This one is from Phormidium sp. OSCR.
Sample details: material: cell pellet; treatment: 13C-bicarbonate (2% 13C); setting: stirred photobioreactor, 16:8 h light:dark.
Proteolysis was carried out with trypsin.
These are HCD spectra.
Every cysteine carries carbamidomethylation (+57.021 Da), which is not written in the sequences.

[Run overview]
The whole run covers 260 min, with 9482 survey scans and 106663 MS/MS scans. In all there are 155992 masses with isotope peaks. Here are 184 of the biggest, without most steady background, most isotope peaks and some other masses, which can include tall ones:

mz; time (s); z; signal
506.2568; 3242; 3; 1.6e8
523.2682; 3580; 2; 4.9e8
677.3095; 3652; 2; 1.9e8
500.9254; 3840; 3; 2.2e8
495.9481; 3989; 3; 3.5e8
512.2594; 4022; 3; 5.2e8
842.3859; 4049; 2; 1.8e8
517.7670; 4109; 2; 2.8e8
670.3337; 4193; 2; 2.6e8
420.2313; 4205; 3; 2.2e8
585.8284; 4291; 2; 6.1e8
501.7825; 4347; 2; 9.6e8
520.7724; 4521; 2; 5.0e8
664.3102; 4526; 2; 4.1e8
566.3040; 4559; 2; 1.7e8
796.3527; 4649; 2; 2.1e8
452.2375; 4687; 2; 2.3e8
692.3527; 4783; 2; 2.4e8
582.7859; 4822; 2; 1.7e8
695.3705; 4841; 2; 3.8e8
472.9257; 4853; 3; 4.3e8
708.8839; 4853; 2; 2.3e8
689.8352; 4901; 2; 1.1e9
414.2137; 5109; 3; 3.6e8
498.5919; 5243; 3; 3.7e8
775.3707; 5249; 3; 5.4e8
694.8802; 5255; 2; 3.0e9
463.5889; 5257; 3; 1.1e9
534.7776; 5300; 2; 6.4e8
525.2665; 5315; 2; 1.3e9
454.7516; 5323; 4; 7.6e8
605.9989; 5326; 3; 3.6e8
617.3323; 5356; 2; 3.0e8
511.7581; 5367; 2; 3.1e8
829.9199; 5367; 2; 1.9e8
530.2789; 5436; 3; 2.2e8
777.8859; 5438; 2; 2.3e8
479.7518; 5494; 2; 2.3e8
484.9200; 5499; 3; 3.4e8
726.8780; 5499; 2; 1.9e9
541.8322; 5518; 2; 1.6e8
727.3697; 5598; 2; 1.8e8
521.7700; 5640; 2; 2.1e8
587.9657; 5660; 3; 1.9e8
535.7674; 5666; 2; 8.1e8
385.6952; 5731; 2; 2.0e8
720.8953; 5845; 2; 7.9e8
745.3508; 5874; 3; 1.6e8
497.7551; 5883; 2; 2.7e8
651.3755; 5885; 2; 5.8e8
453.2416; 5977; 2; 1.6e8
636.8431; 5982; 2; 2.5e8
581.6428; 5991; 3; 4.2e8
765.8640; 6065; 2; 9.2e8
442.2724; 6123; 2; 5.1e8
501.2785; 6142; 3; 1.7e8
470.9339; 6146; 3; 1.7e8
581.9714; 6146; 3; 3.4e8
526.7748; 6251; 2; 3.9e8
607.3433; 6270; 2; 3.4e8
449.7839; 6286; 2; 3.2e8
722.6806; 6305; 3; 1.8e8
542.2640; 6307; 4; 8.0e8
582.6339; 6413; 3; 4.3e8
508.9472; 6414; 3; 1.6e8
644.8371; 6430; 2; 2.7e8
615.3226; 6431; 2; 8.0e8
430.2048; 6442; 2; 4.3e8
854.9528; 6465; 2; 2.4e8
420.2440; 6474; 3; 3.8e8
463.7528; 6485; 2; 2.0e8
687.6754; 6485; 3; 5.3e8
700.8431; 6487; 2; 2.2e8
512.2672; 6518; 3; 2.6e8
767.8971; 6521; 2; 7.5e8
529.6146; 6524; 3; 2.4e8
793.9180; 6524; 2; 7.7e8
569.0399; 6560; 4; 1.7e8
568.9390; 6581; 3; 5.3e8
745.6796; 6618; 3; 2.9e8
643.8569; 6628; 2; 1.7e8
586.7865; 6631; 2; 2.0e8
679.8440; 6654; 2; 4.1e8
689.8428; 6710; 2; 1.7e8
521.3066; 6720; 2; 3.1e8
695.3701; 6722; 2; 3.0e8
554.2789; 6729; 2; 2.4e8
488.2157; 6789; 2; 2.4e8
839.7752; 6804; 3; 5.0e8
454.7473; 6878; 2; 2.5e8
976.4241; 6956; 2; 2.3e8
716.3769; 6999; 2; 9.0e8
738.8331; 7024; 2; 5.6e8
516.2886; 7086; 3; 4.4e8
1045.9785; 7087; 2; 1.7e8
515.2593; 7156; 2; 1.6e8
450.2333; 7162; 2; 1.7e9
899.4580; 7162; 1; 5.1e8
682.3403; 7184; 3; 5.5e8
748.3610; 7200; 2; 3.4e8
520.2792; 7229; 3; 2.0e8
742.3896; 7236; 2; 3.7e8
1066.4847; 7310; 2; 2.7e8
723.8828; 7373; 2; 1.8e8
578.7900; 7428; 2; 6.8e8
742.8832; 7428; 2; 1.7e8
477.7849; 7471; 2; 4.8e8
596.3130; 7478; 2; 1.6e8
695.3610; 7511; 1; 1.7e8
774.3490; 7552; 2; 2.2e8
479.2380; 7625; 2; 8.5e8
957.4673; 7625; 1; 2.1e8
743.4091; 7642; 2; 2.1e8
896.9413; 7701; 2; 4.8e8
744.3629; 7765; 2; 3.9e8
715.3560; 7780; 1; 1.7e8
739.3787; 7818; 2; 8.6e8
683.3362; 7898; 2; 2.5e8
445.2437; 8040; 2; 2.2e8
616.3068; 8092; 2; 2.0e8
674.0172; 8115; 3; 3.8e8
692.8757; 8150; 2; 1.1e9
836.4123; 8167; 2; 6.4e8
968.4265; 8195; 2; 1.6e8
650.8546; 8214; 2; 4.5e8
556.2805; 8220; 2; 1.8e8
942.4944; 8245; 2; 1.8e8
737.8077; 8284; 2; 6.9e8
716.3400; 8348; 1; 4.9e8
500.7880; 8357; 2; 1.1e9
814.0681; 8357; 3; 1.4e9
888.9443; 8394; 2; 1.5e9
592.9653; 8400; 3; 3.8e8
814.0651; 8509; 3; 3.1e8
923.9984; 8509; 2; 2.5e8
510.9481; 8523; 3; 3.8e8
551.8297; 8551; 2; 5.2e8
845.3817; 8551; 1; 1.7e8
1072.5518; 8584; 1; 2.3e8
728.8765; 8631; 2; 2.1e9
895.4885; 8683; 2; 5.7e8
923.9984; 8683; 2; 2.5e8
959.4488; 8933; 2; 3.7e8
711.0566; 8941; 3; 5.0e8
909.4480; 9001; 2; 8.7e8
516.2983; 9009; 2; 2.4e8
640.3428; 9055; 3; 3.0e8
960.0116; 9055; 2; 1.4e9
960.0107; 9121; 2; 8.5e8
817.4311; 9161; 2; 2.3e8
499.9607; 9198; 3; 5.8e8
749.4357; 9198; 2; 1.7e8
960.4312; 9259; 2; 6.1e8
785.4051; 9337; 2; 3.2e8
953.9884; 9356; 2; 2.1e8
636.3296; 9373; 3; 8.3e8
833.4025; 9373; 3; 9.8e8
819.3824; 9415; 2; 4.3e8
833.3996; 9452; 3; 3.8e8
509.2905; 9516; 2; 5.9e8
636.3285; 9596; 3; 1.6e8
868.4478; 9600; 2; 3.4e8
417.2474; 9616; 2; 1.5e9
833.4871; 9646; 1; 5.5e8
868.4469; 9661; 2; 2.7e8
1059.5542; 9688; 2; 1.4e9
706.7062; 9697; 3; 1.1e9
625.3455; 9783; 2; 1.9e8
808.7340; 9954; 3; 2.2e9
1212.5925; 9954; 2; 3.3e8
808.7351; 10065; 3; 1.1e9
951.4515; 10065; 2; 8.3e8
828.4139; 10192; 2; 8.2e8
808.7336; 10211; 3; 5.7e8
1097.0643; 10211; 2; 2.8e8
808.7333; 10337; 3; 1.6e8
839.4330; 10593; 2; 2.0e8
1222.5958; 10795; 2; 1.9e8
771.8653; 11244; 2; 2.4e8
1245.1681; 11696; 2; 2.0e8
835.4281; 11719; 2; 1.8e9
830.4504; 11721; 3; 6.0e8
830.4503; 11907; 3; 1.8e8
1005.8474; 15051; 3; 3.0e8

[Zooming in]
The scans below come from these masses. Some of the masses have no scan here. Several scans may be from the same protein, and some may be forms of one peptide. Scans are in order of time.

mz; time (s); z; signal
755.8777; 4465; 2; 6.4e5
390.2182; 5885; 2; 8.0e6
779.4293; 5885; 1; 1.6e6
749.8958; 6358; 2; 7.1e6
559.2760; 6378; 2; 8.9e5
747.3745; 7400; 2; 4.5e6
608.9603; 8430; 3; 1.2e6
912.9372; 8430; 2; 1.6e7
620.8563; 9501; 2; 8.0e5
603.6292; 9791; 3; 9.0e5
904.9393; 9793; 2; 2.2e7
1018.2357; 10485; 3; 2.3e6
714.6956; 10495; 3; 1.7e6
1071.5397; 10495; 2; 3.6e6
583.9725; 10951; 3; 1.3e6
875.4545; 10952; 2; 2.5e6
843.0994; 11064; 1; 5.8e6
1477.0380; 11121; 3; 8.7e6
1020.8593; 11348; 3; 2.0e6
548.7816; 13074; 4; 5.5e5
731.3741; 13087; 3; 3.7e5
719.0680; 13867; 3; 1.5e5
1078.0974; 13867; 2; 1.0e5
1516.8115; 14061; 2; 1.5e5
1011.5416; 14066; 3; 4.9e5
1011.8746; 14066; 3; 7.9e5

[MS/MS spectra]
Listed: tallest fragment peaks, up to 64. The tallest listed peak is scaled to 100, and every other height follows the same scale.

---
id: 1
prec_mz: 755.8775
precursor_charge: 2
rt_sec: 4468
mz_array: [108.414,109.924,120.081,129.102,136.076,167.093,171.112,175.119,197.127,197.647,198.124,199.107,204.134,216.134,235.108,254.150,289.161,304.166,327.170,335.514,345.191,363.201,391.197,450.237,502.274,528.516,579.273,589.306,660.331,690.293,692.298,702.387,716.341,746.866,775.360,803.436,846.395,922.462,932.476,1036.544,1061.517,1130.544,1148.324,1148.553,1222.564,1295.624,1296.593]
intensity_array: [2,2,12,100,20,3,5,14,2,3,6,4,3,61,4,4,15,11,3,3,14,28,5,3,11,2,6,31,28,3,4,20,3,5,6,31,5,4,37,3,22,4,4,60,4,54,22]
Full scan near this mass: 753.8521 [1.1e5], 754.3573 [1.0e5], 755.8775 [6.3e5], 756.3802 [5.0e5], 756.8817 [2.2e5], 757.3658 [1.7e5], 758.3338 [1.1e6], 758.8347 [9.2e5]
Candidates, best first:
1. SKFSEETLSNVGGR (confidence 99%)
Fragment annotation: b_2 at 216.13, y_11 at 1148.55, y_12 at 1295.62, y_9 at 932.48, y_8 at 803.44, y_6 at 589.31, b_3 at 363.20, y_10 at 1061.52, y_7 at 702.39, y_3 at 289.16, y_1 at 175.12, b_3-18 at 345.19, imm F at 120.08, y_5 at 502.27, b_2-18 at 198.12, b_5 at 579.27, parent-18^2+ at 746.87, y_11-18 at 1130.54, int(FS) at 235.11, b_8 at 922.46, b_2-17 at 199.11, b_4 at 450.24

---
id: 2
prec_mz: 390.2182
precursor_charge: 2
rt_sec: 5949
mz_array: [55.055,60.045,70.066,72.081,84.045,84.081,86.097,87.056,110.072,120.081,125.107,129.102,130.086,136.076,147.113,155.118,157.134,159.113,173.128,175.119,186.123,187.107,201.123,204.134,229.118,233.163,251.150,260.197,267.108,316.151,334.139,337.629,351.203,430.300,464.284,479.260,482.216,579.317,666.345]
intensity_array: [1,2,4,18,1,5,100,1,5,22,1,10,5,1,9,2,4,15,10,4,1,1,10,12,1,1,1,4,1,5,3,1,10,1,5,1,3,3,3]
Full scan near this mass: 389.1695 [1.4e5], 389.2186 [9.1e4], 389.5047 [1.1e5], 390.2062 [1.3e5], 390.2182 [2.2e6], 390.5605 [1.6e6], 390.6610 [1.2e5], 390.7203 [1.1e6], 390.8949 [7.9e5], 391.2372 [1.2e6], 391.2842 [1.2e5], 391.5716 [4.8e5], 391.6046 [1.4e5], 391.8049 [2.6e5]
Candidates, best first:
1. LSDLFGK (confidence 99%)
Fragment annotation: imm L/I at 86.10, imm F at 120.08, y_2 at 204.13, a_2 at 173.13, y_3 at 351.20, b_2 at 201.12, y_1-18 at 129.10, y_1 at 147.11, imm K-17 at 84.08, b_3 at 316.15, y_1-17 at 130.09, y_4 at 464.28, y_5 at 579.32, y_6 at 666.35, imm S at 60.05, y_2-18 at 186.12, int(DL) at 229.12, y_2-17 at 187.11

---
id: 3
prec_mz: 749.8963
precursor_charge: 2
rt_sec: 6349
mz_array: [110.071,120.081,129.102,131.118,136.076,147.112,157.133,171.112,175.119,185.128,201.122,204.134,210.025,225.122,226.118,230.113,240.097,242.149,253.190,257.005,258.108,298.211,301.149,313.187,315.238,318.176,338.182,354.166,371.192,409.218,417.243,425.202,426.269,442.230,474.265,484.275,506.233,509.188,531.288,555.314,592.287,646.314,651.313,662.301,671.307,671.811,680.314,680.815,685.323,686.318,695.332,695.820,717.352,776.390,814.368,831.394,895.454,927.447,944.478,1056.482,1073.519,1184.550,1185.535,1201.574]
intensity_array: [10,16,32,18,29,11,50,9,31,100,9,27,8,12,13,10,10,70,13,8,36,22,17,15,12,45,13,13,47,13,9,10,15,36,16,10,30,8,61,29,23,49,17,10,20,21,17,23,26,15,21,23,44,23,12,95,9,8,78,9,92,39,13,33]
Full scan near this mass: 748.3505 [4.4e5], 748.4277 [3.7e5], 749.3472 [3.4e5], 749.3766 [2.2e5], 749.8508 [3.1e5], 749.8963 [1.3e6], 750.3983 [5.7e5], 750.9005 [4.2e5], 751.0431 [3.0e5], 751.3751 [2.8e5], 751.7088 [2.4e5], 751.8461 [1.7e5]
Candidates, best first:
1. LAIQEINAN(+0.98)GGVNGK (confidence 99%)
Fragment annotation: b_2 at 185.13, y_9 at 831.39, y_11 at 1073.52, y_10 at 944.48, int(IQ) at 242.15, y_6 at 531.29, a_2 at 157.13, y_7 at 646.31, int(IQE) at 371.19, y_3 at 318.18, y_8 at 717.35, y_12-17 at 1184.55, int(QE) at 258.11, int(AIQE) at 442.23, y_12 at 1201.57, y_1-18 at 129.10, b_5 at 555.31, y_2 at 204.13, y_12-18^2+ at 592.29, b_3 at 298.21, y_3-17 at 301.15, y_5 at 474.27, b_4 at 426.27, int(AIQ) at 313.19, y_9-17 at 814.37, y_1 at 147.11, int(QE-18) at 240.10, int(QE-28) at 230.11, int(IQEI) at 484.28, y_4 at 417.24, y_10-17 at 927.45

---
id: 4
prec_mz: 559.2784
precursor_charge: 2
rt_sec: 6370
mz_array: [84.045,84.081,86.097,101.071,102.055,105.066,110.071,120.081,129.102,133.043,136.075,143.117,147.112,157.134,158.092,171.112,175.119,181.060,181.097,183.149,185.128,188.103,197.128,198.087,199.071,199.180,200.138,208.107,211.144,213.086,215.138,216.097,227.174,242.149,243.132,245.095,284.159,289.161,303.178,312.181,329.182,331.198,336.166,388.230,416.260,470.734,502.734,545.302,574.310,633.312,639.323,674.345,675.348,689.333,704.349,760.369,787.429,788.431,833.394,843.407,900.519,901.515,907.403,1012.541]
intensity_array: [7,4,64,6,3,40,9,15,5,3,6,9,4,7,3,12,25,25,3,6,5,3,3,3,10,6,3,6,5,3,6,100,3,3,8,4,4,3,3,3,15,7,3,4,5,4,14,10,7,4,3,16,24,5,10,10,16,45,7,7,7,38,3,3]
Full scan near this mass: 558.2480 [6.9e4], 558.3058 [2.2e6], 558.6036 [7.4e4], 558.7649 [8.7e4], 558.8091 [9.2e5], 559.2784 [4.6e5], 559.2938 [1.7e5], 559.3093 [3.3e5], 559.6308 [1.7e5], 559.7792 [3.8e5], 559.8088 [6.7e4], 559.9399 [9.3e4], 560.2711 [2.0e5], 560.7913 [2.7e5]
Candidates, best first:
1. LPM(+15.99)ADWVGGR (confidence 99%)
Fragment annotation: imm L/I at 86.10, y_1 at 175.12, y_9^2+ at 502.73, y_7 at 760.37, y_5 at 574.31, y_8-64 at 843.41, a_2 at 183.15, y_6 at 689.33, b_2 at 211.14, y_9-64^2+ at 470.73, y_4 at 388.23, y_3 at 289.16, y_6-18^2+ at 336.17, y_8 at 907.40, y_1-17 at 158.09
Further peaks fit a co-eluting peptide: SQILEELQR (2+), giving b_2 at 216.10, y_2 at 303.18, b_3 at 329.18, y_3 at 416.26, y_4 at 545.30, y_5 at 674.35, y_6 at 787.43, y_7 at 900.52

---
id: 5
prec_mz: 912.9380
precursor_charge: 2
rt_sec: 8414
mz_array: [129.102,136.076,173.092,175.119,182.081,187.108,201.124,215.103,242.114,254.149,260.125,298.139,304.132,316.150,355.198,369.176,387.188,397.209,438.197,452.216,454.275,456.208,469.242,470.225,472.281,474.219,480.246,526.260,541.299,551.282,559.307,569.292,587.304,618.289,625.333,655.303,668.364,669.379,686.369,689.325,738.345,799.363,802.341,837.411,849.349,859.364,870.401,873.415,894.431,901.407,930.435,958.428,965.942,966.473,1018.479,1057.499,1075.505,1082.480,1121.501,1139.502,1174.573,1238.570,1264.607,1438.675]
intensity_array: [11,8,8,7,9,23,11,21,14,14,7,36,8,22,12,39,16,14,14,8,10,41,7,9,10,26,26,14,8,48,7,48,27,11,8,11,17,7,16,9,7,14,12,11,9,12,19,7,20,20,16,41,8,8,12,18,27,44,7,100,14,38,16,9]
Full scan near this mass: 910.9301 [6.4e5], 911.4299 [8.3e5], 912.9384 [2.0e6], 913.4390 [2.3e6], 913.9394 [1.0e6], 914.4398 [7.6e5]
Candidates, best first:
1. DVTASLVGPDAGKEM(+15.99)GVY (confidence 99%)
Fragment annotation: y_11 at 1139.50, b_6-18 at 569.29, y_10 at 1082.48, b_5-18 at 456.21, b_4-18 at 369.18, y_12 at 1238.57, b_3-18 at 298.14, b_6 at 587.30, y_11-64 at 1075.51, b_5 at 474.22, a_2 at 187.11, b_3 at 316.15, b_2 at 215.10, y_8 at 870.40, b_7-18 at 668.36, b_4 at 387.19, b_7 at 686.37, int(VGP) at 254.15, y_12-64 at 1174.57, y_7 at 799.36, int(TAS-18) at 242.11, y_10-64 at 1018.48, int(VT) at 201.12, y_14 at 1438.68, y_1 at 182.08, imm Y at 136.08, int(TA) at 173.09, int(M(+15.99)GV) at 304.13, int(TAS) at 260.13, y_11-18 at 1121.50, a_6 at 559.31, int(PDAGK) at 469.24

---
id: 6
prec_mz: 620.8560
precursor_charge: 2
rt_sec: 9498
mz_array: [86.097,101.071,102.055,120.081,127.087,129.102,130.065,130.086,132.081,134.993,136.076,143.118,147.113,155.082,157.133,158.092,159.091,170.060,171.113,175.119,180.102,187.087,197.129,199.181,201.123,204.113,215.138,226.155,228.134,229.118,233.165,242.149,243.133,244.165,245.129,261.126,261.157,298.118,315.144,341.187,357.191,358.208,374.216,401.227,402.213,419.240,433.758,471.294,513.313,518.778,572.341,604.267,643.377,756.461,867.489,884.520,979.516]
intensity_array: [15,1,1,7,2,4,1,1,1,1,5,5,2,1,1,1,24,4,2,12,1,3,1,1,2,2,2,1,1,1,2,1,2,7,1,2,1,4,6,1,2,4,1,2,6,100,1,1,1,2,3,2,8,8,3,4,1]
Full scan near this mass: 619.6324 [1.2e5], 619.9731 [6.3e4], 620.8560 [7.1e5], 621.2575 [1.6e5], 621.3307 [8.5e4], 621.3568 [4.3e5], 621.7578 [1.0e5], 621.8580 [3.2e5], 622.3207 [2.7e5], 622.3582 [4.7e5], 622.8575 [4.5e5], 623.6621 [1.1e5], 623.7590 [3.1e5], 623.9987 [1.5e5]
Candidates, best first:
1. GLWQLATLNPK (confidence 99%)
Fragment annotation: imm W at 159.09, imm L/I at 86.10, y_7 at 756.46, y_6 at 643.38, y_2 at 244.17, a_2 at 143.12, y_3 at 358.21, y_1-18 at 129.10, y_8 at 884.52, y_8-17 at 867.49, y_5 at 572.34, b_2 at 171.11, y_1 at 147.11, b_3 at 357.19, y_8-18^2+ at 433.76, imm Q at 101.07, y_4 at 471.29, y_1-17 at 130.09, y_2-18 at 226.16

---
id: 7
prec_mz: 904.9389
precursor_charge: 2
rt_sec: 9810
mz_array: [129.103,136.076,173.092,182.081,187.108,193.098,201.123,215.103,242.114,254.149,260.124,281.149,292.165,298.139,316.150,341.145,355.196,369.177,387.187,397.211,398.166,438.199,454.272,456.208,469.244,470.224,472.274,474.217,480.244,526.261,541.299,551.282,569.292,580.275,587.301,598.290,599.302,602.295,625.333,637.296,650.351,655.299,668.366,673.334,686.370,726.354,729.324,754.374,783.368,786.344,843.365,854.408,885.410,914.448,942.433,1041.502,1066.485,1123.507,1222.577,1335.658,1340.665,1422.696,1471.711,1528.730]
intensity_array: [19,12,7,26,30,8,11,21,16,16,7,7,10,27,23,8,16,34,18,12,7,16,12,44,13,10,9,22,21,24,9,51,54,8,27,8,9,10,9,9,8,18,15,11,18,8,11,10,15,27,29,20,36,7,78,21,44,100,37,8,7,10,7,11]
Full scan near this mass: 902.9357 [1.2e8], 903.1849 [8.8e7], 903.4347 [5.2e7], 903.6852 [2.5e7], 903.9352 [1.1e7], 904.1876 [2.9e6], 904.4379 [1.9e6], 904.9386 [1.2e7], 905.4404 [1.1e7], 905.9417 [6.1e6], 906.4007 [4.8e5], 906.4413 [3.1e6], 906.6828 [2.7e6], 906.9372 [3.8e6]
Against scan 5, this peptide measures about 16.00 Da lighter. The peaks in common include scan 5's b_2, b_3, b_4, b_5, b_6, b_7 and y_1. Moved by the same mass: that scan's y_7 to 783.37, y_8 to 854.41, y_10 to 1066.49, y_11 to 1123.51, y_12 to 1222.58.
Candidates, best first:
1. DVTASLVGPDAGKEMGVY (confidence 99%)
Fragment annotation: y_11 at 1123.51, b_6-18 at 569.29, b_5-18 at 456.21, y_10 at 1066.49, y_12 at 1222.58, b_4-18 at 369.18, a_2 at 187.11, b_3-18 at 298.14, b_6 at 587.30, y_1 at 182.08, b_3 at 316.15, b_5 at 474.22, b_2 at 215.10, y_8 at 854.41, b_7 at 686.37, b_4 at 387.19, int(TAS-18) at 242.11, int(VGP) at 254.15, b_7-18 at 668.37, y_7 at 783.37, imm Y at 136.08, b_16 at 1528.73, int(VT) at 201.12, y_14 at 1422.70, y_13 at 1335.66, y_6 at 726.35, int(GPDA) at 341.15, int(TAS) at 260.12, int(TA) at 173.09, y_2 at 281.15, b_15 at 1471.71, b_14 at 1340.67

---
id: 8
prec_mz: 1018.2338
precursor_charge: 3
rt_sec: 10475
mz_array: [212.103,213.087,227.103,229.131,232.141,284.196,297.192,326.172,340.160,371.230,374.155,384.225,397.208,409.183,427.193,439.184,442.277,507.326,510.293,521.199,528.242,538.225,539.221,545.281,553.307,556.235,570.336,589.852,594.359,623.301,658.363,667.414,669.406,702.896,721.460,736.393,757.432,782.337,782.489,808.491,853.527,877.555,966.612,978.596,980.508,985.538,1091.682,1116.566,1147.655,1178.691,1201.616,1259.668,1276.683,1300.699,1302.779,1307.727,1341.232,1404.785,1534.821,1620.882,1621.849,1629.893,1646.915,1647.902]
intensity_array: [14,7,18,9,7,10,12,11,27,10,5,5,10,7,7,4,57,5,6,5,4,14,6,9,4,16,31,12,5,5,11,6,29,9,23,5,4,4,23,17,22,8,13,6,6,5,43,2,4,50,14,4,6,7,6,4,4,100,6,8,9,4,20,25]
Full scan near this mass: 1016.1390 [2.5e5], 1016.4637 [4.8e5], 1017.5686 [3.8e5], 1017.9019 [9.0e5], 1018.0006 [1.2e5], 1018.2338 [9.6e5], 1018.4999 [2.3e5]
Candidates, best first: not identified

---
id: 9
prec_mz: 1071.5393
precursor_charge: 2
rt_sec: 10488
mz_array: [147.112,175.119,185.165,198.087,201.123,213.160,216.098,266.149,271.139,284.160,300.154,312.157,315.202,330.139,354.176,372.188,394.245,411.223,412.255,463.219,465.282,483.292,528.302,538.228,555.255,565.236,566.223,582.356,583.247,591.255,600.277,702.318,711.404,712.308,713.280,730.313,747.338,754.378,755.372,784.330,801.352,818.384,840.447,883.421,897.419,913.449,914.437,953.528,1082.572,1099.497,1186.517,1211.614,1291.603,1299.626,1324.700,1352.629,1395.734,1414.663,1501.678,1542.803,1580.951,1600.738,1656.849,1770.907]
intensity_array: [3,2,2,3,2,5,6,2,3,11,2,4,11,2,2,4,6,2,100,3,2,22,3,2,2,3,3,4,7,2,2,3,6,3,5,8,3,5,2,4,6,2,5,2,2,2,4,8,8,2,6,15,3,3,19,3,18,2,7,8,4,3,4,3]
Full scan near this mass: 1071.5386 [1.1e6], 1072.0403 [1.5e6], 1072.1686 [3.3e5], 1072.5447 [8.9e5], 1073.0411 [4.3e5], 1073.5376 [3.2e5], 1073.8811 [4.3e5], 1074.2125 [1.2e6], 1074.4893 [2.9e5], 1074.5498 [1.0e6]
Candidates, best first:
1. GVNTNNFALEELEEVAPPAK (confidence 99%)
Fragment annotation: y_4 at 412.26, y_5 at 483.29, y_12 at 1324.70, y_13 at 1395.73, y_11 at 1211.61, y_3 at 315.20, y_10 at 1082.57, y_14 at 1542.80, b_7-17 at 730.31, y_9 at 953.53, b_6-17 at 583.25, y_4-18 at 394.25, b_8-17 at 801.35, y_7 at 711.40, int(NT) at 216.10, y_8 at 840.45, y_15 at 1656.85, b_4 at 372.19, b_9-17 at 914.44, y_6 at 582.36, b_3 at 271.14, y_1 at 147.11, b_7 at 747.34, y_16 at 1770.91, int(NT-18) at 198.09, int(NTN) at 330.14, b_9-18 at 913.45, int(EVA) at 300.15, b_6 at 600.28, int(APP) at 266.15, b_13-17 at 1414.66, y_2-17 at 201.12, b_8 at 818.38, b_4-18 at 354.18

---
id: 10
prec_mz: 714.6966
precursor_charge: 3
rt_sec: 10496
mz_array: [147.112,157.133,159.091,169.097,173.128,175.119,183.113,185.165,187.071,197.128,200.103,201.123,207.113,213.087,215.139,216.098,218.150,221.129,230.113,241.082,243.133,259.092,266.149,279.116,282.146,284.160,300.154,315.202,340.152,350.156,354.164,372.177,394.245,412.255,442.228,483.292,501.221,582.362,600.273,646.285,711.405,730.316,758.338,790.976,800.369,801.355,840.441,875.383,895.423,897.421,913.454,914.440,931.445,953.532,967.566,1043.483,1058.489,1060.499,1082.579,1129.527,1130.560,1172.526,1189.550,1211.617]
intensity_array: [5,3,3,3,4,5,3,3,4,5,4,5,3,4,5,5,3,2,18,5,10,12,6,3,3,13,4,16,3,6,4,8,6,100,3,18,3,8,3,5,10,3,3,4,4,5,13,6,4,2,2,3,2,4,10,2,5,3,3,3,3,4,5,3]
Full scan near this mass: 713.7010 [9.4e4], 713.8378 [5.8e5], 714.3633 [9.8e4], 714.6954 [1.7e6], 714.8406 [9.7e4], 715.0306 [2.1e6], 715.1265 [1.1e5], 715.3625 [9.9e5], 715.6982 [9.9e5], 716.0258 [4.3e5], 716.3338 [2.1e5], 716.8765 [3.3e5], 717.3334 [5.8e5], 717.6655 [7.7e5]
The same neutral mass as scan 9, in a different charge state and at about the same time. Shared peaks include scan 9's y_4, y_5, y_6, y_7, y_8, y_9, y_10 and y_11.
Candidates, best first:
1. GVNTNNFALEELEEVAPPAK (confidence 99%)
Fragment annotation: y_4 at 412.26, y_5 at 483.29, y_3 at 315.20, y_8 at 840.44, int(EE) at 259.09, int(LE) at 243.13, y_7 at 711.41, int(LEE) at 372.18, y_6 at 582.36, y_4-18 at 394.25, int(APP) at 266.15, int(LE-28) at 215.14, int(EE-18) at 241.08, b_8-17 at 801.36, y_1 at 147.11, y_2-17 at 201.12, b_11 at 1189.55, int(NT) at 216.10, int(EVA) at 300.15, y_9 at 953.53, b_11-17 at 1172.53, b_8-18 at 800.37, int(LEE-18) at 354.16, int(AP) at 169.10, b_9-17 at 914.44, y_2 at 218.15, b_7-17 at 730.32, b_6 at 600.27, b_10 at 1060.50, int(EELE) at 501.22, int(EVA-18) at 282.15, y_10 at 1082.58, y_11 at 1211.62, b_10-17 at 1043.48, b_9-18 at 913.45

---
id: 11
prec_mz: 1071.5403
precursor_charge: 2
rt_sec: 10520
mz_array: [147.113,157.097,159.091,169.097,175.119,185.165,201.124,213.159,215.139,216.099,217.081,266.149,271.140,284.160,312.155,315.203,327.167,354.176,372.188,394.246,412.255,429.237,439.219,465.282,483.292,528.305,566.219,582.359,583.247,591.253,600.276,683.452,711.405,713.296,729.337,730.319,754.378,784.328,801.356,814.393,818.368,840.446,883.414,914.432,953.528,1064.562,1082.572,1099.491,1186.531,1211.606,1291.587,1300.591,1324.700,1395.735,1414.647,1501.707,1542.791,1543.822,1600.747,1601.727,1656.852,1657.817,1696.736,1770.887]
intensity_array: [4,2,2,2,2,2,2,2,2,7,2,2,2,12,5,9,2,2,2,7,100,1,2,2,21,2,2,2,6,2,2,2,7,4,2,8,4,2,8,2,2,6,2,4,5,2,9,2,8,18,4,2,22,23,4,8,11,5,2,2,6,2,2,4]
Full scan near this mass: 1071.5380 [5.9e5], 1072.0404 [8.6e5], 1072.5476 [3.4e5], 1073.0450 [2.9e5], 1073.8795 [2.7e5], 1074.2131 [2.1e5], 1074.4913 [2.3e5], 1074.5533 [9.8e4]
The same neutral mass as scan 10, at another charge and at about the same time. Shared peaks include that scan's y_4, y_5, y_6, y_7, y_8, y_9, y_10 and y_11.
Candidates, best first:
1. GVNTNNFALEELEEVAPPAK (confidence 99%)
Fragment annotation: y_4 at 412.26, y_13 at 1395.74, y_12 at 1324.70, y_5 at 483.29, y_11 at 1211.61, y_14 at 1542.79, y_10 at 1082.57, y_3 at 315.20, b_7-17 at 730.32, b_8-17 at 801.36, int(NT) at 216.10, y_4-18 at 394.25, y_7 at 711.41, y_8 at 840.45, b_6-17 at 583.25, y_15 at 1656.85, y_9 at 953.53, y_1 at 147.11, b_9-17 at 914.43, y_16 at 1770.89, b_13-17 at 1414.65, y_6 at 582.36, b_3 at 271.14, b_4 at 372.19, b_7-18 at 729.34, b_6 at 600.28, y_2-17 at 201.12, b_4-18 at 354.18, int(AP) at 169.10, y_10-18 at 1064.56, b_2 at 157.10, int(APP) at 266.15

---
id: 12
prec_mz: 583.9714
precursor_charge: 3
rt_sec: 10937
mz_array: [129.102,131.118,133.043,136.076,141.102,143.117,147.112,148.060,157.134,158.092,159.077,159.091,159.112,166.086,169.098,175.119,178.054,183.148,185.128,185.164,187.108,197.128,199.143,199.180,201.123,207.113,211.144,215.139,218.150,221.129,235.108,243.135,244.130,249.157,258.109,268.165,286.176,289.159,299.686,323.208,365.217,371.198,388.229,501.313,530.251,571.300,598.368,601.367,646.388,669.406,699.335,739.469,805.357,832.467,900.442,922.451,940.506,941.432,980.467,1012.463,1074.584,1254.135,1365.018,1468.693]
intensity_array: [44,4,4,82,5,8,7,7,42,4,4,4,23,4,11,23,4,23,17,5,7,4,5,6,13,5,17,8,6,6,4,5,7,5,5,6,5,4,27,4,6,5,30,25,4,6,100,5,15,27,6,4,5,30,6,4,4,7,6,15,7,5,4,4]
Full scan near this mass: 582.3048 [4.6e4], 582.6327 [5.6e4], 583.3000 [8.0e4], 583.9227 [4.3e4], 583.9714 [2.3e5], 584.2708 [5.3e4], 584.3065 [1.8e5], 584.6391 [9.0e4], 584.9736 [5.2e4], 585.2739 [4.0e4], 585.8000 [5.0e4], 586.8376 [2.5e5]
Candidates, best first:
1. ALTMMQELYAPIVNR (confidence 99%)
Fragment annotation: y_5 at 598.37, imm Y at 136.08, a_2 at 157.13, y_7 at 832.47, y_3 at 388.23, y_6 at 669.41, y_5^2+ at 299.69, y_4 at 501.31, int(PI-28) at 183.15, y_1 at 175.12, int(PI) at 211.14, b_2 at 185.13, int(AP) at 169.10, int(LT) at 215.14, y_9 at 1074.58, b_3-18 at 268.17, b_3 at 286.18, int(EL) at 243.14, b_7 at 805.36, int(YA-28) at 207.11, int(AP-28) at 141.10, int(QE) at 258.11, y_3-17 at 371.20, y_1-17 at 158.09, y_2 at 289.16, int(YA) at 235.11, b_5-18 at 530.25, int(LT-18) at 197.13

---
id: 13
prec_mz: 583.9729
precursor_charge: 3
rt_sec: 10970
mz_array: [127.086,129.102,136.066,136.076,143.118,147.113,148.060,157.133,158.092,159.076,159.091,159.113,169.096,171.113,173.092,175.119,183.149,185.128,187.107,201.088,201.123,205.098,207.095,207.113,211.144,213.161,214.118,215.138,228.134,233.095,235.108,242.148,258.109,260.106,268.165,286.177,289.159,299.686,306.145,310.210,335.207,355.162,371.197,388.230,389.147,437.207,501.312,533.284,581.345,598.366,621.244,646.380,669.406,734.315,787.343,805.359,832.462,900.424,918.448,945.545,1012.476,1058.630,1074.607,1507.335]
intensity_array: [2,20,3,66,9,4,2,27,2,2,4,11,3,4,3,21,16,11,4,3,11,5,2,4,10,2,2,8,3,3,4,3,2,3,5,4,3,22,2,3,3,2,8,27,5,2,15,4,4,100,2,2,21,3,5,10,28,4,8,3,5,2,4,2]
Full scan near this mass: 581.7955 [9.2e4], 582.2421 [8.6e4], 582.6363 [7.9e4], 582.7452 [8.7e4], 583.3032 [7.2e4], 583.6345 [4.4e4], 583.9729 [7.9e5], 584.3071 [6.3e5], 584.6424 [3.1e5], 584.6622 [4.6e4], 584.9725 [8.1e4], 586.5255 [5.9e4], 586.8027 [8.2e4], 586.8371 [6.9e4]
Same precursor as scan 12. Recurring here: that scan's y_2, y_3, y_4, y_5, y_5^2+, y_6, y_7 and y_9.
Candidates, best first:
1. ALTMMQELYAPIVNR (confidence 99%)
Fragment annotation: y_5 at 598.37, imm Y at 136.08, y_7 at 832.46, a_2 at 157.13, y_3 at 388.23, y_5^2+ at 299.69, y_1 at 175.12, y_6 at 669.41, int(PI-28) at 183.15, y_4 at 501.31, b_2 at 185.13, b_7 at 805.36, int(PI) at 211.14, b_8 at 918.45, y_3-17 at 371.20, int(LT) at 215.14, b_7-18 at 787.34, int(MQE) at 389.15, b_3-18 at 268.17, int(TM-28) at 205.10, int(YA-28) at 207.11, int(YA) at 235.11, y_9 at 1074.61, y_5-17 at 581.35, b_8-18 at 900.42, b_3 at 286.18, int(AP) at 169.10, y_8 at 945.55, int(MQ) at 260.11, y_6^2+ at 335.21, int(TM) at 233.10, y_2 at 289.16, int(VN) at 214.12, int(QE) at 258.11, int(IV) at 213.16, y_1-17 at 158.09

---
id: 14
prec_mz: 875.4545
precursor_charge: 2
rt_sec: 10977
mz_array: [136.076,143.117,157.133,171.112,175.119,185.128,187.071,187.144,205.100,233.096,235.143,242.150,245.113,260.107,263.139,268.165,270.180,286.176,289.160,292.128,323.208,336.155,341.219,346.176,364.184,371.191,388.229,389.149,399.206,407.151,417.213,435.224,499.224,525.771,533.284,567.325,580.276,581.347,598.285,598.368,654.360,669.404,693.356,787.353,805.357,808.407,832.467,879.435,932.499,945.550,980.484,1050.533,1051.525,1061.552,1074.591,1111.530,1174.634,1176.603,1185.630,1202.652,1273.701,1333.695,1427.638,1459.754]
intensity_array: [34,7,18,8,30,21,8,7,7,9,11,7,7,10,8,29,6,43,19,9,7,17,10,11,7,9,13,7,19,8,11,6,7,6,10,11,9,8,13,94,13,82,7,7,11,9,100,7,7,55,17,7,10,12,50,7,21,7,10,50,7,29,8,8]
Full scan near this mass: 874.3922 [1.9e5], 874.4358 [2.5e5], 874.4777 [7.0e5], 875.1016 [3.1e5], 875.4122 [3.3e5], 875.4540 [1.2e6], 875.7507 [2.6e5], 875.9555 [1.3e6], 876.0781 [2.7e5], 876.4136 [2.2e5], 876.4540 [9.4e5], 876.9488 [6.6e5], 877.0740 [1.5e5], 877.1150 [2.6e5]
Same neutral mass as scan 12, at another charge. The peaks in common include scan 12's b_7, y_1, y_2, y_3, y_5, y_6, y_7 and y_9.
Candidates, best first:
1. ALTMMQELYAPIVNR (confidence 99%)
Fragment annotation: y_7 at 832.47, y_5 at 598.37, y_6 at 669.40, y_8 at 945.55, y_10 at 1202.65, y_9 at 1074.59, b_3 at 286.18, imm Y at 136.08, y_1 at 175.12, b_3-18 at 268.17, y_11 at 1333.70, b_2 at 185.13, b_4-18 at 399.21, y_2 at 289.16, a_2 at 157.13, y_3 at 388.23, int(LTM) at 346.18, b_4 at 417.21, b_7 at 805.36, int(MQ) at 260.11, y_10-17 at 1185.63, int(QEL) at 371.19, int(TM) at 233.10, int(TM-28) at 205.10, b_7-18 at 787.35, int(MQE) at 389.15

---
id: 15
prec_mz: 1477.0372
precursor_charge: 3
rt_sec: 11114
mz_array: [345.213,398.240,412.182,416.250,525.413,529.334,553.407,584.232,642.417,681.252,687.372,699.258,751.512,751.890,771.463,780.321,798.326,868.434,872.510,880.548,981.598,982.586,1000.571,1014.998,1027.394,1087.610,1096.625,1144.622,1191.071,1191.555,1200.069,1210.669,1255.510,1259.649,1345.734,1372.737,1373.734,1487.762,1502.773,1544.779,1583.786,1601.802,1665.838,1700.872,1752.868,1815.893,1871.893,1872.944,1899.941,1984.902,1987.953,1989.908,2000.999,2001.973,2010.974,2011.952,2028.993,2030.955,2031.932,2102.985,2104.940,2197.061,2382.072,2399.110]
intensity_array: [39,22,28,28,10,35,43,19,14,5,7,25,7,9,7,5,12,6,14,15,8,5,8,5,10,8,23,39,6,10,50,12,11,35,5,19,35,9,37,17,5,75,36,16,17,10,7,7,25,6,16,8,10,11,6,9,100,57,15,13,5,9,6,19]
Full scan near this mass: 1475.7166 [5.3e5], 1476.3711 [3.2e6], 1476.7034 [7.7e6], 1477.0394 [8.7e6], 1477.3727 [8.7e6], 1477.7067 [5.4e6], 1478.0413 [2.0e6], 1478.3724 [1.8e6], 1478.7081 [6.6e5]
Candidates, best first: unassigned

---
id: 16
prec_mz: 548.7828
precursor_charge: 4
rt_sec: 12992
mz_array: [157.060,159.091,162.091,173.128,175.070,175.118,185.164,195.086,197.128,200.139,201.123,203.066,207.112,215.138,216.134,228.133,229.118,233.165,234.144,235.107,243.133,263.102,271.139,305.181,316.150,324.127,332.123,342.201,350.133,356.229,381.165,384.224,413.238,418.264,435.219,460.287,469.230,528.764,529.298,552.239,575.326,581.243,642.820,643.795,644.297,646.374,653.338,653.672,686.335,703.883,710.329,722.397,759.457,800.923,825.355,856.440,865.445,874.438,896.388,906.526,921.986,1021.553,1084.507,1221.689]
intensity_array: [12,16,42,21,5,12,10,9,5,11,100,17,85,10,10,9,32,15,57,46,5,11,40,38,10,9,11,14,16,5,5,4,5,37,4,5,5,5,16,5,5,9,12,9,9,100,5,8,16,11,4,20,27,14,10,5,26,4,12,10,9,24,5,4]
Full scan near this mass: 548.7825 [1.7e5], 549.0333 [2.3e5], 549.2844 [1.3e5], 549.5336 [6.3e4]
Candidates, best first:
1. FSDIEGHWAKDFIVELASK (confidence 99%)
Fragment annotation: y_4-17^2+ at 201.12, y_6 at 646.37, a_2 at 207.11, y_2 at 234.14, b_2 at 235.11, y_3 at 305.18, y_4 at 418.26, int(DI) at 229.12, y_7 at 759.46, y_15^2+ at 865.45, y_9 at 1021.55, int(SD) at 203.07, y_5-18 at 529.30, b_3 at 350.13, imm W at 159.09, int(IVE) at 342.20, y_14^2+ at 800.92, int(AK) at 200.14, y_12^2+ at 703.88, b_3-18 at 332.12, int(DF) at 263.10, y_2-18 at 216.13, int(SDI) at 316.15, int(IE-28) at 215.14, y_8 at 906.53, b_11^2+ isotope at 644.30, b_11^2+ at 643.80, int(GH) at 195.09, y_16^2+ at 921.99, int(EGH) at 324.13, y_17^3+ isotope at 653.67, y_10^2+ at 575.33, y_17^3+ at 653.34, int(GHW) at 381.17, int(IE) at 243.13, y_15-18^2+ at 856.44, int(SD-28) at 175.07, int(VELA) at 413.24

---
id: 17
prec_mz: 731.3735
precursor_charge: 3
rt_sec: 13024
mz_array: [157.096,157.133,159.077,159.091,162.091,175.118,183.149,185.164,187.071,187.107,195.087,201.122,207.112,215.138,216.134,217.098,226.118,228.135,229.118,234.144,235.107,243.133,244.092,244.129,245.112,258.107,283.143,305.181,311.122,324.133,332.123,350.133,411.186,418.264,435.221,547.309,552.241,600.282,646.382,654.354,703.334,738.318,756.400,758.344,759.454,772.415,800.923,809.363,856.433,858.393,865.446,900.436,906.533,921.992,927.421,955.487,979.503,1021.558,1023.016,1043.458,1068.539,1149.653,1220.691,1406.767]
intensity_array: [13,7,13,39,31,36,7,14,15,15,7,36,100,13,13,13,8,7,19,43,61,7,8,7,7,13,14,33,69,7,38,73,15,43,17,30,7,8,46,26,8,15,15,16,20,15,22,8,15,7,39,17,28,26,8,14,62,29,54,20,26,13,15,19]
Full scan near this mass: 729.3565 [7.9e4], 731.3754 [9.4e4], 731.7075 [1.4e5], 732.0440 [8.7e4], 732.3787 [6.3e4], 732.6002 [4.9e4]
Same neutral mass as scan 16, in a different charge state. The peaks in common include scan 16's y_4, y_6, y_7, y_8, y_9, y_14^2+, y_15^2+ and y_16^2+.
Candidates, best first:
1. FSDIEGHWAKDFIVELASK (confidence 99%)
Fragment annotation: a_2 at 207.11, b_3 at 350.13, y_17^2+ at 979.50, b_2 at 235.11, y_18^2+ at 1023.02, y_6 at 646.38, y_2 at 234.14, y_4 at 418.26, imm W at 159.09, y_15^2+ at 865.45, b_3-18 at 332.12, y_4-17^2+ at 201.12, y_3 at 305.18, y_5 at 547.31, y_9 at 1021.56, y_8 at 906.53, y_16^2+ at 921.99, y_14^2+ at 800.92, y_7 at 759.45, b_9 at 1043.46, y_12 at 1406.77, int(DI) at 229.12, y_11 at 1220.69, y_13^2+ at 772.42, int(EG) at 187.07, y_15-18^2+ at 856.43, y_2-18 at 216.13, y_10 at 1149.65, int(IE-28) at 215.14, int(AS) at 159.08, b_2-18 at 217.10, int(IE) at 243.13, int(GH) at 195.09, int(KD) at 244.13

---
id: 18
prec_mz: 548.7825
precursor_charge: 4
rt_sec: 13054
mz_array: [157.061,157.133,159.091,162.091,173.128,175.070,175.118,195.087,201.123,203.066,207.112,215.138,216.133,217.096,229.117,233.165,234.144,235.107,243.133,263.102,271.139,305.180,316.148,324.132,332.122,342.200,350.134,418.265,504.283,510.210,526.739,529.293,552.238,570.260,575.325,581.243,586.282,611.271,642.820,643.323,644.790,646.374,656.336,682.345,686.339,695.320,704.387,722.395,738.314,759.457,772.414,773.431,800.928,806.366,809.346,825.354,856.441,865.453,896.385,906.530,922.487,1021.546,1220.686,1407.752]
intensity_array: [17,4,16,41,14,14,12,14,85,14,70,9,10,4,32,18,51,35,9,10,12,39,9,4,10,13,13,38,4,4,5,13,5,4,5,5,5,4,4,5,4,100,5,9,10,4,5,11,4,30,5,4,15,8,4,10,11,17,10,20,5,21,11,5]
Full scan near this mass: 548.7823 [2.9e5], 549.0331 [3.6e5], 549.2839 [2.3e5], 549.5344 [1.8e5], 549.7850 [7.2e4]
The same precursor as scan 16. Shared peaks include that scan's y_4, y_6, y_7, y_8, y_9, y_10^2+, y_14^2+ and y_15^2+.
Candidates, best first:
1. FSDIEGHWAKDFIVELASK (confidence 99%)
Fragment annotation: y_6 at 646.37, y_4-17^2+ at 201.12, a_2 at 207.11, y_2 at 234.14, y_3 at 305.18, y_4 at 418.27, b_2 at 235.11, int(DI) at 229.12, y_7 at 759.46, y_9 at 1021.55, y_8 at 906.53, y_15^2+ at 865.45, imm W at 159.09, y_14^2+ at 800.93, int(SD) at 203.07, int(GH) at 195.09, int(SD-28) at 175.07, b_3 at 350.13, int(IVE) at 342.20, y_5-18 at 529.29, y_11 at 1220.69, y_15-18^2+ at 856.44, y_2-18 at 216.13, int(DF) at 263.10, b_3-18 at 332.12, int(SDI) at 316.15, int(IE-28) at 215.14, int(IE) at 243.13, y_18^3+ at 682.35, y_10^2+ at 575.33, y_13^2+ at 772.41, b_10^2+ at 586.28, b_2-18 at 217.10, int(KDFI) at 504.28, int(EGHW) at 510.21

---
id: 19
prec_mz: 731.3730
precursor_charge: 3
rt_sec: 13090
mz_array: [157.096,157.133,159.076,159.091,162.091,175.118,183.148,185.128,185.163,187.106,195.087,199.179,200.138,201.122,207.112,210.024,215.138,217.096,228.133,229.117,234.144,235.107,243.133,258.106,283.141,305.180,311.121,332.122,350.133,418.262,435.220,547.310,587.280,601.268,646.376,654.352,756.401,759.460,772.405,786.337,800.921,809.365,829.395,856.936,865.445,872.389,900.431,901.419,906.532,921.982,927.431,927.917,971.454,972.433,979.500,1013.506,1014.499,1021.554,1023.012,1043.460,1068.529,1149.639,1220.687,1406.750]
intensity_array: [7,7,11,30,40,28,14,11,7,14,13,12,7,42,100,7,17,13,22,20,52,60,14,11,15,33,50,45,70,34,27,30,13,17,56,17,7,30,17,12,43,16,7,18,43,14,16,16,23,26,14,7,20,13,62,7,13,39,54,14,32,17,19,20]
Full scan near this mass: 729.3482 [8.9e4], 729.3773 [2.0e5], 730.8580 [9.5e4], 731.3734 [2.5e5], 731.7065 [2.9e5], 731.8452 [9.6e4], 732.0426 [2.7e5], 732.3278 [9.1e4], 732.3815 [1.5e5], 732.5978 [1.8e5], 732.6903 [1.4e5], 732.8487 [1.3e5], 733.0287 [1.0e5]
The same precursor as scan 17. Shared peaks include scan 17's y_11, y_12, y_13^2+, y_14^2+, y_15^2+, y_16^2+, y_17^2+ and y_18^2+.
Candidates, best first:
1. FSDIEGHWAKDFIVELASK (confidence 99%)
Fragment annotation: a_2 at 207.11, b_3 at 350.13, y_17^2+ at 979.50, b_2 at 235.11, y_6 at 646.38, y_18^2+ at 1023.01, y_2 at 234.14, b_3-18 at 332.12, y_14^2+ at 800.92, y_15^2+ at 865.45, y_4-17^2+ at 201.12, y_9 at 1021.55, y_4 at 418.26, y_3 at 305.18, y_7 at 759.46, imm W at 159.09, y_5 at 547.31, y_16^2+ at 921.98, y_8 at 906.53, b_17-17^2+ at 971.45, int(DI) at 229.12, y_12 at 1406.75, y_11 at 1220.69, y_15-17^2+ at 856.94, y_13^2+ at 772.41, int(IE-28) at 215.14, y_10 at 1149.64, b_9 at 1043.46, int(IE) at 243.13, b_2-18 at 217.10, b_8 at 972.43, int(GH) at 195.09, b_18-18^2+ at 1014.50, b_7 at 786.34, int(LA) at 185.13, int(AS) at 159.08, int(AK) at 200.14, int(LA-28) at 157.13

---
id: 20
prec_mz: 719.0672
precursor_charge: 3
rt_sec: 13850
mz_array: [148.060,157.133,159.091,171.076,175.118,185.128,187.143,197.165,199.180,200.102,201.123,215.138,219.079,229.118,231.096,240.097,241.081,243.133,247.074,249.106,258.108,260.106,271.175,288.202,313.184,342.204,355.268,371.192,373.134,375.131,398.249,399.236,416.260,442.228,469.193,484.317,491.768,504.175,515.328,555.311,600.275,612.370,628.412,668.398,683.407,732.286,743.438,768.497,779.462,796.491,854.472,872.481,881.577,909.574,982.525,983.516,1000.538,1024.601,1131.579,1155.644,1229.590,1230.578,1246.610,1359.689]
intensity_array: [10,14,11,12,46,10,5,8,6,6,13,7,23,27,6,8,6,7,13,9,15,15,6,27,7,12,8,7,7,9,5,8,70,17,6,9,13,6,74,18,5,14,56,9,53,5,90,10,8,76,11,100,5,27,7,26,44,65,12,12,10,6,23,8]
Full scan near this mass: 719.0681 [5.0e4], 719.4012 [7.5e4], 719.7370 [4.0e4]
Candidates, best first:
1. KILEQAIIDMQEDLVQLR (confidence 99%)
Fragment annotation: y_7 at 872.48, y_6 at 743.44, b_7 at 796.49, y_4 at 515.33, y_3 at 416.26, b_9 at 1024.60, y_5 at 628.41, b_6 at 683.41, y_1 at 175.12, y_8 at 1000.54, b_8 at 909.57, int(ID) at 229.12, y_2 at 288.20, y_8-17 at 983.52, y_10 at 1246.61, int(DM-28) at 219.08, int(LEQA) at 442.23, int(EQ) at 258.11, int(MQ) at 260.11, int(AI-28) at 157.13, b_5 at 612.37, y_8-18^2+ at 491.77, int(DM) at 247.07, int(ID-28) at 201.12, b_10 at 1155.64, b_6^2+ at 342.20, y_9 at 1131.58, y_7-18 at 854.47, y_10-17 at 1229.59, int(AI) at 185.13, a_7 at 768.50, int(DMQ) at 375.13, b_3 at 355.27, y_3-17 at 399.24, b_7-17 at 779.46, y_11 at 1359.69, int(EQ-18) at 240.10, int(LE) at 243.13, int(QAI) at 313.18, int(LEQ) at 371.19, int(LE-28) at 215.14, int(QED) at 373.13, y_8-18 at 982.53, int(DMQE) at 504.18, int(QA) at 200.10, y_2-17 at 271.18, y_3-18 at 398.25, a_8 at 881.58

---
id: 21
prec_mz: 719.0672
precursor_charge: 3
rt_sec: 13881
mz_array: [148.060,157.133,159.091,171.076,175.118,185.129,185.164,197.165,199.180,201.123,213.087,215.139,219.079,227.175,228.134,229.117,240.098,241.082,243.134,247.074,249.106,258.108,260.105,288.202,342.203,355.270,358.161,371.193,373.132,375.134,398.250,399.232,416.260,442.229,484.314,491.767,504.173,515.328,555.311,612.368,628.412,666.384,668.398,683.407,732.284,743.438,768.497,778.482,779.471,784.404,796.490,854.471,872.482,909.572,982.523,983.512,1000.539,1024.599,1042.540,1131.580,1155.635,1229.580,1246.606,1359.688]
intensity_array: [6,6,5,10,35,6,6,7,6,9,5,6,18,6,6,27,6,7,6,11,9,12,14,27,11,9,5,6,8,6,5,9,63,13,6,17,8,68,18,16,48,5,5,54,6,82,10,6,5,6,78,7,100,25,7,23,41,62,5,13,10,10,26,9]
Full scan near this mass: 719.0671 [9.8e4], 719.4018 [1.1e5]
The same precursor as scan 20. Recurring here: that scan's y_4, y_5, y_6, y_7, y_8, y_9, y_10 and y_11.
Candidates, best first:
1. KILEQAIIDMQEDLVQLR (confidence 99%)
Fragment annotation: y_7 at 872.48, y_6 at 743.44, b_7 at 796.49, y_4 at 515.33, y_3 at 416.26, b_9 at 1024.60, b_6 at 683.41, y_5 at 628.41, y_8 at 1000.54, y_1 at 175.12, int(ID) at 229.12, y_2 at 288.20, y_10 at 1246.61, b_8 at 909.57, y_8-17 at 983.51, int(DM-28) at 219.08, y_8-18^2+ at 491.77, b_5 at 612.37, int(MQ) at 260.11, y_9 at 1131.58, int(LEQA) at 442.23, int(EQ) at 258.11, int(DM) at 247.07, b_6^2+ at 342.20, b_10 at 1155.64, a_7 at 768.50, y_10-17 at 1229.58, y_3-17 at 399.23, b_3 at 355.27, int(ID-28) at 201.12, y_11 at 1359.69, int(DMQE) at 504.17, int(QED) at 373.13, y_7-18 at 854.47, y_8-18 at 982.52, int(AI-28) at 157.13, int(EQ-18) at 240.10, int(IL-28) at 199.18, b_4 at 484.31, int(LE-28) at 215.14, int(LEQ) at 371.19, int(AI) at 185.13, int(DMQ) at 375.13, int(VQ) at 228.13, int(IL) at 227.18, b_7-18 at 778.48, int(LE) at 243.13, b_7-17 at 779.47, b_6-17 at 666.38, y_3-18 at 398.25, int(EDL) at 358.16

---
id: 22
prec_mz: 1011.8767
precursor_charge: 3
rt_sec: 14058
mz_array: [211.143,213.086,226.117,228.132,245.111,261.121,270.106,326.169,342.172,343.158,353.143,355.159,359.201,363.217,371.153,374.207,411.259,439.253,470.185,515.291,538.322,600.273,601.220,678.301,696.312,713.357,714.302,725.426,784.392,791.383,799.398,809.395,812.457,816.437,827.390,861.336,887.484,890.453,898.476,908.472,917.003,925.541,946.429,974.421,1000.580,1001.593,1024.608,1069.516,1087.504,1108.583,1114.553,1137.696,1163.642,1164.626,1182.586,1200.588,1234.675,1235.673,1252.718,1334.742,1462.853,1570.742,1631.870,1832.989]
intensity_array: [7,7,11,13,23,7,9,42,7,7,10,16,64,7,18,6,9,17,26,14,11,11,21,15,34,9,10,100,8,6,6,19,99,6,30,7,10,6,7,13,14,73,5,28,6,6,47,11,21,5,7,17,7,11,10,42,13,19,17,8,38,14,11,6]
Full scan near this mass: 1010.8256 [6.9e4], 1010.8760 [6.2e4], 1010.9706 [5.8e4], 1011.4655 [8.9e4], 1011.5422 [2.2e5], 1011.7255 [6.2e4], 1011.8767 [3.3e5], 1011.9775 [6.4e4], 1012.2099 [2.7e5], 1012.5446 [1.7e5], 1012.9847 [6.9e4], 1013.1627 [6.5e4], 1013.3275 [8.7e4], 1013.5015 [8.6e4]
Candidates, best first:
1. ILPQEDMPYLPDGTPLDIVLSPLGVPSR via the M+1 peak (confidence 90%)
Fragment annotation: y_7 at 725.43, y_8 at 812.46, y_9 at 925.54, y_3 at 359.20, y_10 at 1024.61, b_10 at 1200.59, int(LPD) at 326.17, y_14 at 1462.85, b_7 at 827.39, int(PQED) at 470.19, b_9 at 1087.50, int(PDGT) at 371.15, y_12 at 1252.72, int(PLDI) at 439.25, y_11 at 1137.70, int(PQE) at 355.16, y_5 at 515.29, y_18^2+ at 917.00, b_14 at 1570.74, int(PLDIV) at 538.32, int(PQ) at 226.12, b_10-18 at 1182.59, int(LSPL) at 411.26, int(PDG) at 270.11, int(PY) at 261.12, int(PD) at 213.09, y_3-17 at 342.17, int(LP) at 211.14, y_7^2+ at 363.22, y_18 at 1832.99, a_7 at 799.40, int(PYL) at 374.21

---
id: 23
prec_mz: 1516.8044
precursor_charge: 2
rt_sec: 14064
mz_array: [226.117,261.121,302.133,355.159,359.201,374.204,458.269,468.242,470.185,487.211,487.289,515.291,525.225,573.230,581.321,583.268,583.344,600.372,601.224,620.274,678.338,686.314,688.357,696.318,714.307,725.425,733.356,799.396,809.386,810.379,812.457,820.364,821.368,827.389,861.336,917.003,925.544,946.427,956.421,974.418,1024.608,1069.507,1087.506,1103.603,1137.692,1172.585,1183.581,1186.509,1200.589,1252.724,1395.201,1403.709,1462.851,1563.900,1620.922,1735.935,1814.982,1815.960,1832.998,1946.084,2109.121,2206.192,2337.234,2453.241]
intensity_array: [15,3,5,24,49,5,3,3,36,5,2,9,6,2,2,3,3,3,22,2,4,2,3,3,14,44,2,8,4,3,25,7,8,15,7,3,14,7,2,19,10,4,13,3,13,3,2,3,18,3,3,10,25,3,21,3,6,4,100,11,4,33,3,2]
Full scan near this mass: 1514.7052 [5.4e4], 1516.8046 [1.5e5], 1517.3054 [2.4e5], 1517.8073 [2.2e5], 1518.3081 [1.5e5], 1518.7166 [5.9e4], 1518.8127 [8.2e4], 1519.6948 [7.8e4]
Candidates, best first:
1. ILPQEDMPYLPDGTPLDIVLSPLGVPSR (confidence 99%)
Fragment annotation: y_18 at 1833.00, y_3 at 359.20, y_7 at 725.43, int(PQED) at 470.19, y_21 at 2206.19, y_8 at 812.46, y_14 at 1462.85, int(PQE) at 355.16, int(PQEDM) at 601.22, y_16 at 1620.92, b_10 at 1200.59, b_7 at 827.39, int(PQ) at 226.12, y_9 at 925.54, b_9 at 1087.51, y_11 at 1137.69, y_19 at 1946.08, y_26^2+ at 1403.71, y_10 at 1024.61, y_5 at 515.29, a_7 at 799.40, y_18-18 at 1814.98, int(PYL) at 374.20, y_18-17 at 1815.96, b_7-18 at 809.39, b_6-18 at 678.34, y_4 at 458.27, y_12 at 1252.72, y_15 at 1563.90, y_22 at 2337.23, int(LPQE) at 468.24, int(PY) at 261.12, y_21^2+ at 1103.60, y_26-17^2+ at 1395.20, y_18^2+ at 917.00, y_17 at 1735.94, b_5 at 581.32

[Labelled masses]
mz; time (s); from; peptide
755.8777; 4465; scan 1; SKFSEETLSNVGGR
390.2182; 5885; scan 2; LSDLFGK
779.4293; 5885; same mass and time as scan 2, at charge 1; LSDLFGK
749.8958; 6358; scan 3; LAIQEINAN(+0.98)GGVNGK
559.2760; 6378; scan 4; LPM(+15.99)ADWVGGR
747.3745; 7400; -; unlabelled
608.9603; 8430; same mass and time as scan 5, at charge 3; DVTASLVGPDAGKEM(+15.99)GVY
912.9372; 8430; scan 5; DVTASLVGPDAGKEM(+15.99)GVY
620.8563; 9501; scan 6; GLWQLATLNPK
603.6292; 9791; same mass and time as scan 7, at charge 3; DVTASLVGPDAGKEMGVY
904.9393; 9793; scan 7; DVTASLVGPDAGKEMGVY
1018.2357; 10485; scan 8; unlabelled
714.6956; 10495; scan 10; GVNTNNFALEELEEVAPPAK
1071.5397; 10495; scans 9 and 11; GVNTNNFALEELEEVAPPAK
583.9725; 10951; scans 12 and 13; ALTMMQELYAPIVNR
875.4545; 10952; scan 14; ALTMMQELYAPIVNR
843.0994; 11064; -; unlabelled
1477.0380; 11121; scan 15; unlabelled
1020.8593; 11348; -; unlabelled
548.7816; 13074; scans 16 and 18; FSDIEGHWAKDFIVELASK
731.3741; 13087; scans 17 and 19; FSDIEGHWAKDFIVELASK
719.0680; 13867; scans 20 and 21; KILEQAIIDMQEDLVQLR
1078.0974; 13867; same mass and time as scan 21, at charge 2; KILEQAIIDMQEDLVQLR
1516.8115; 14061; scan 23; ILPQEDMPYLPDGTPLDIVLSPLGVPSR
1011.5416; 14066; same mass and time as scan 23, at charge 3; ILPQEDMPYLPDGTPLDIVLSPLGVPSR
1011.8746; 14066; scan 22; ILPQEDMPYLPDGTPLDIVLSPLGVPSR via the M+1 peak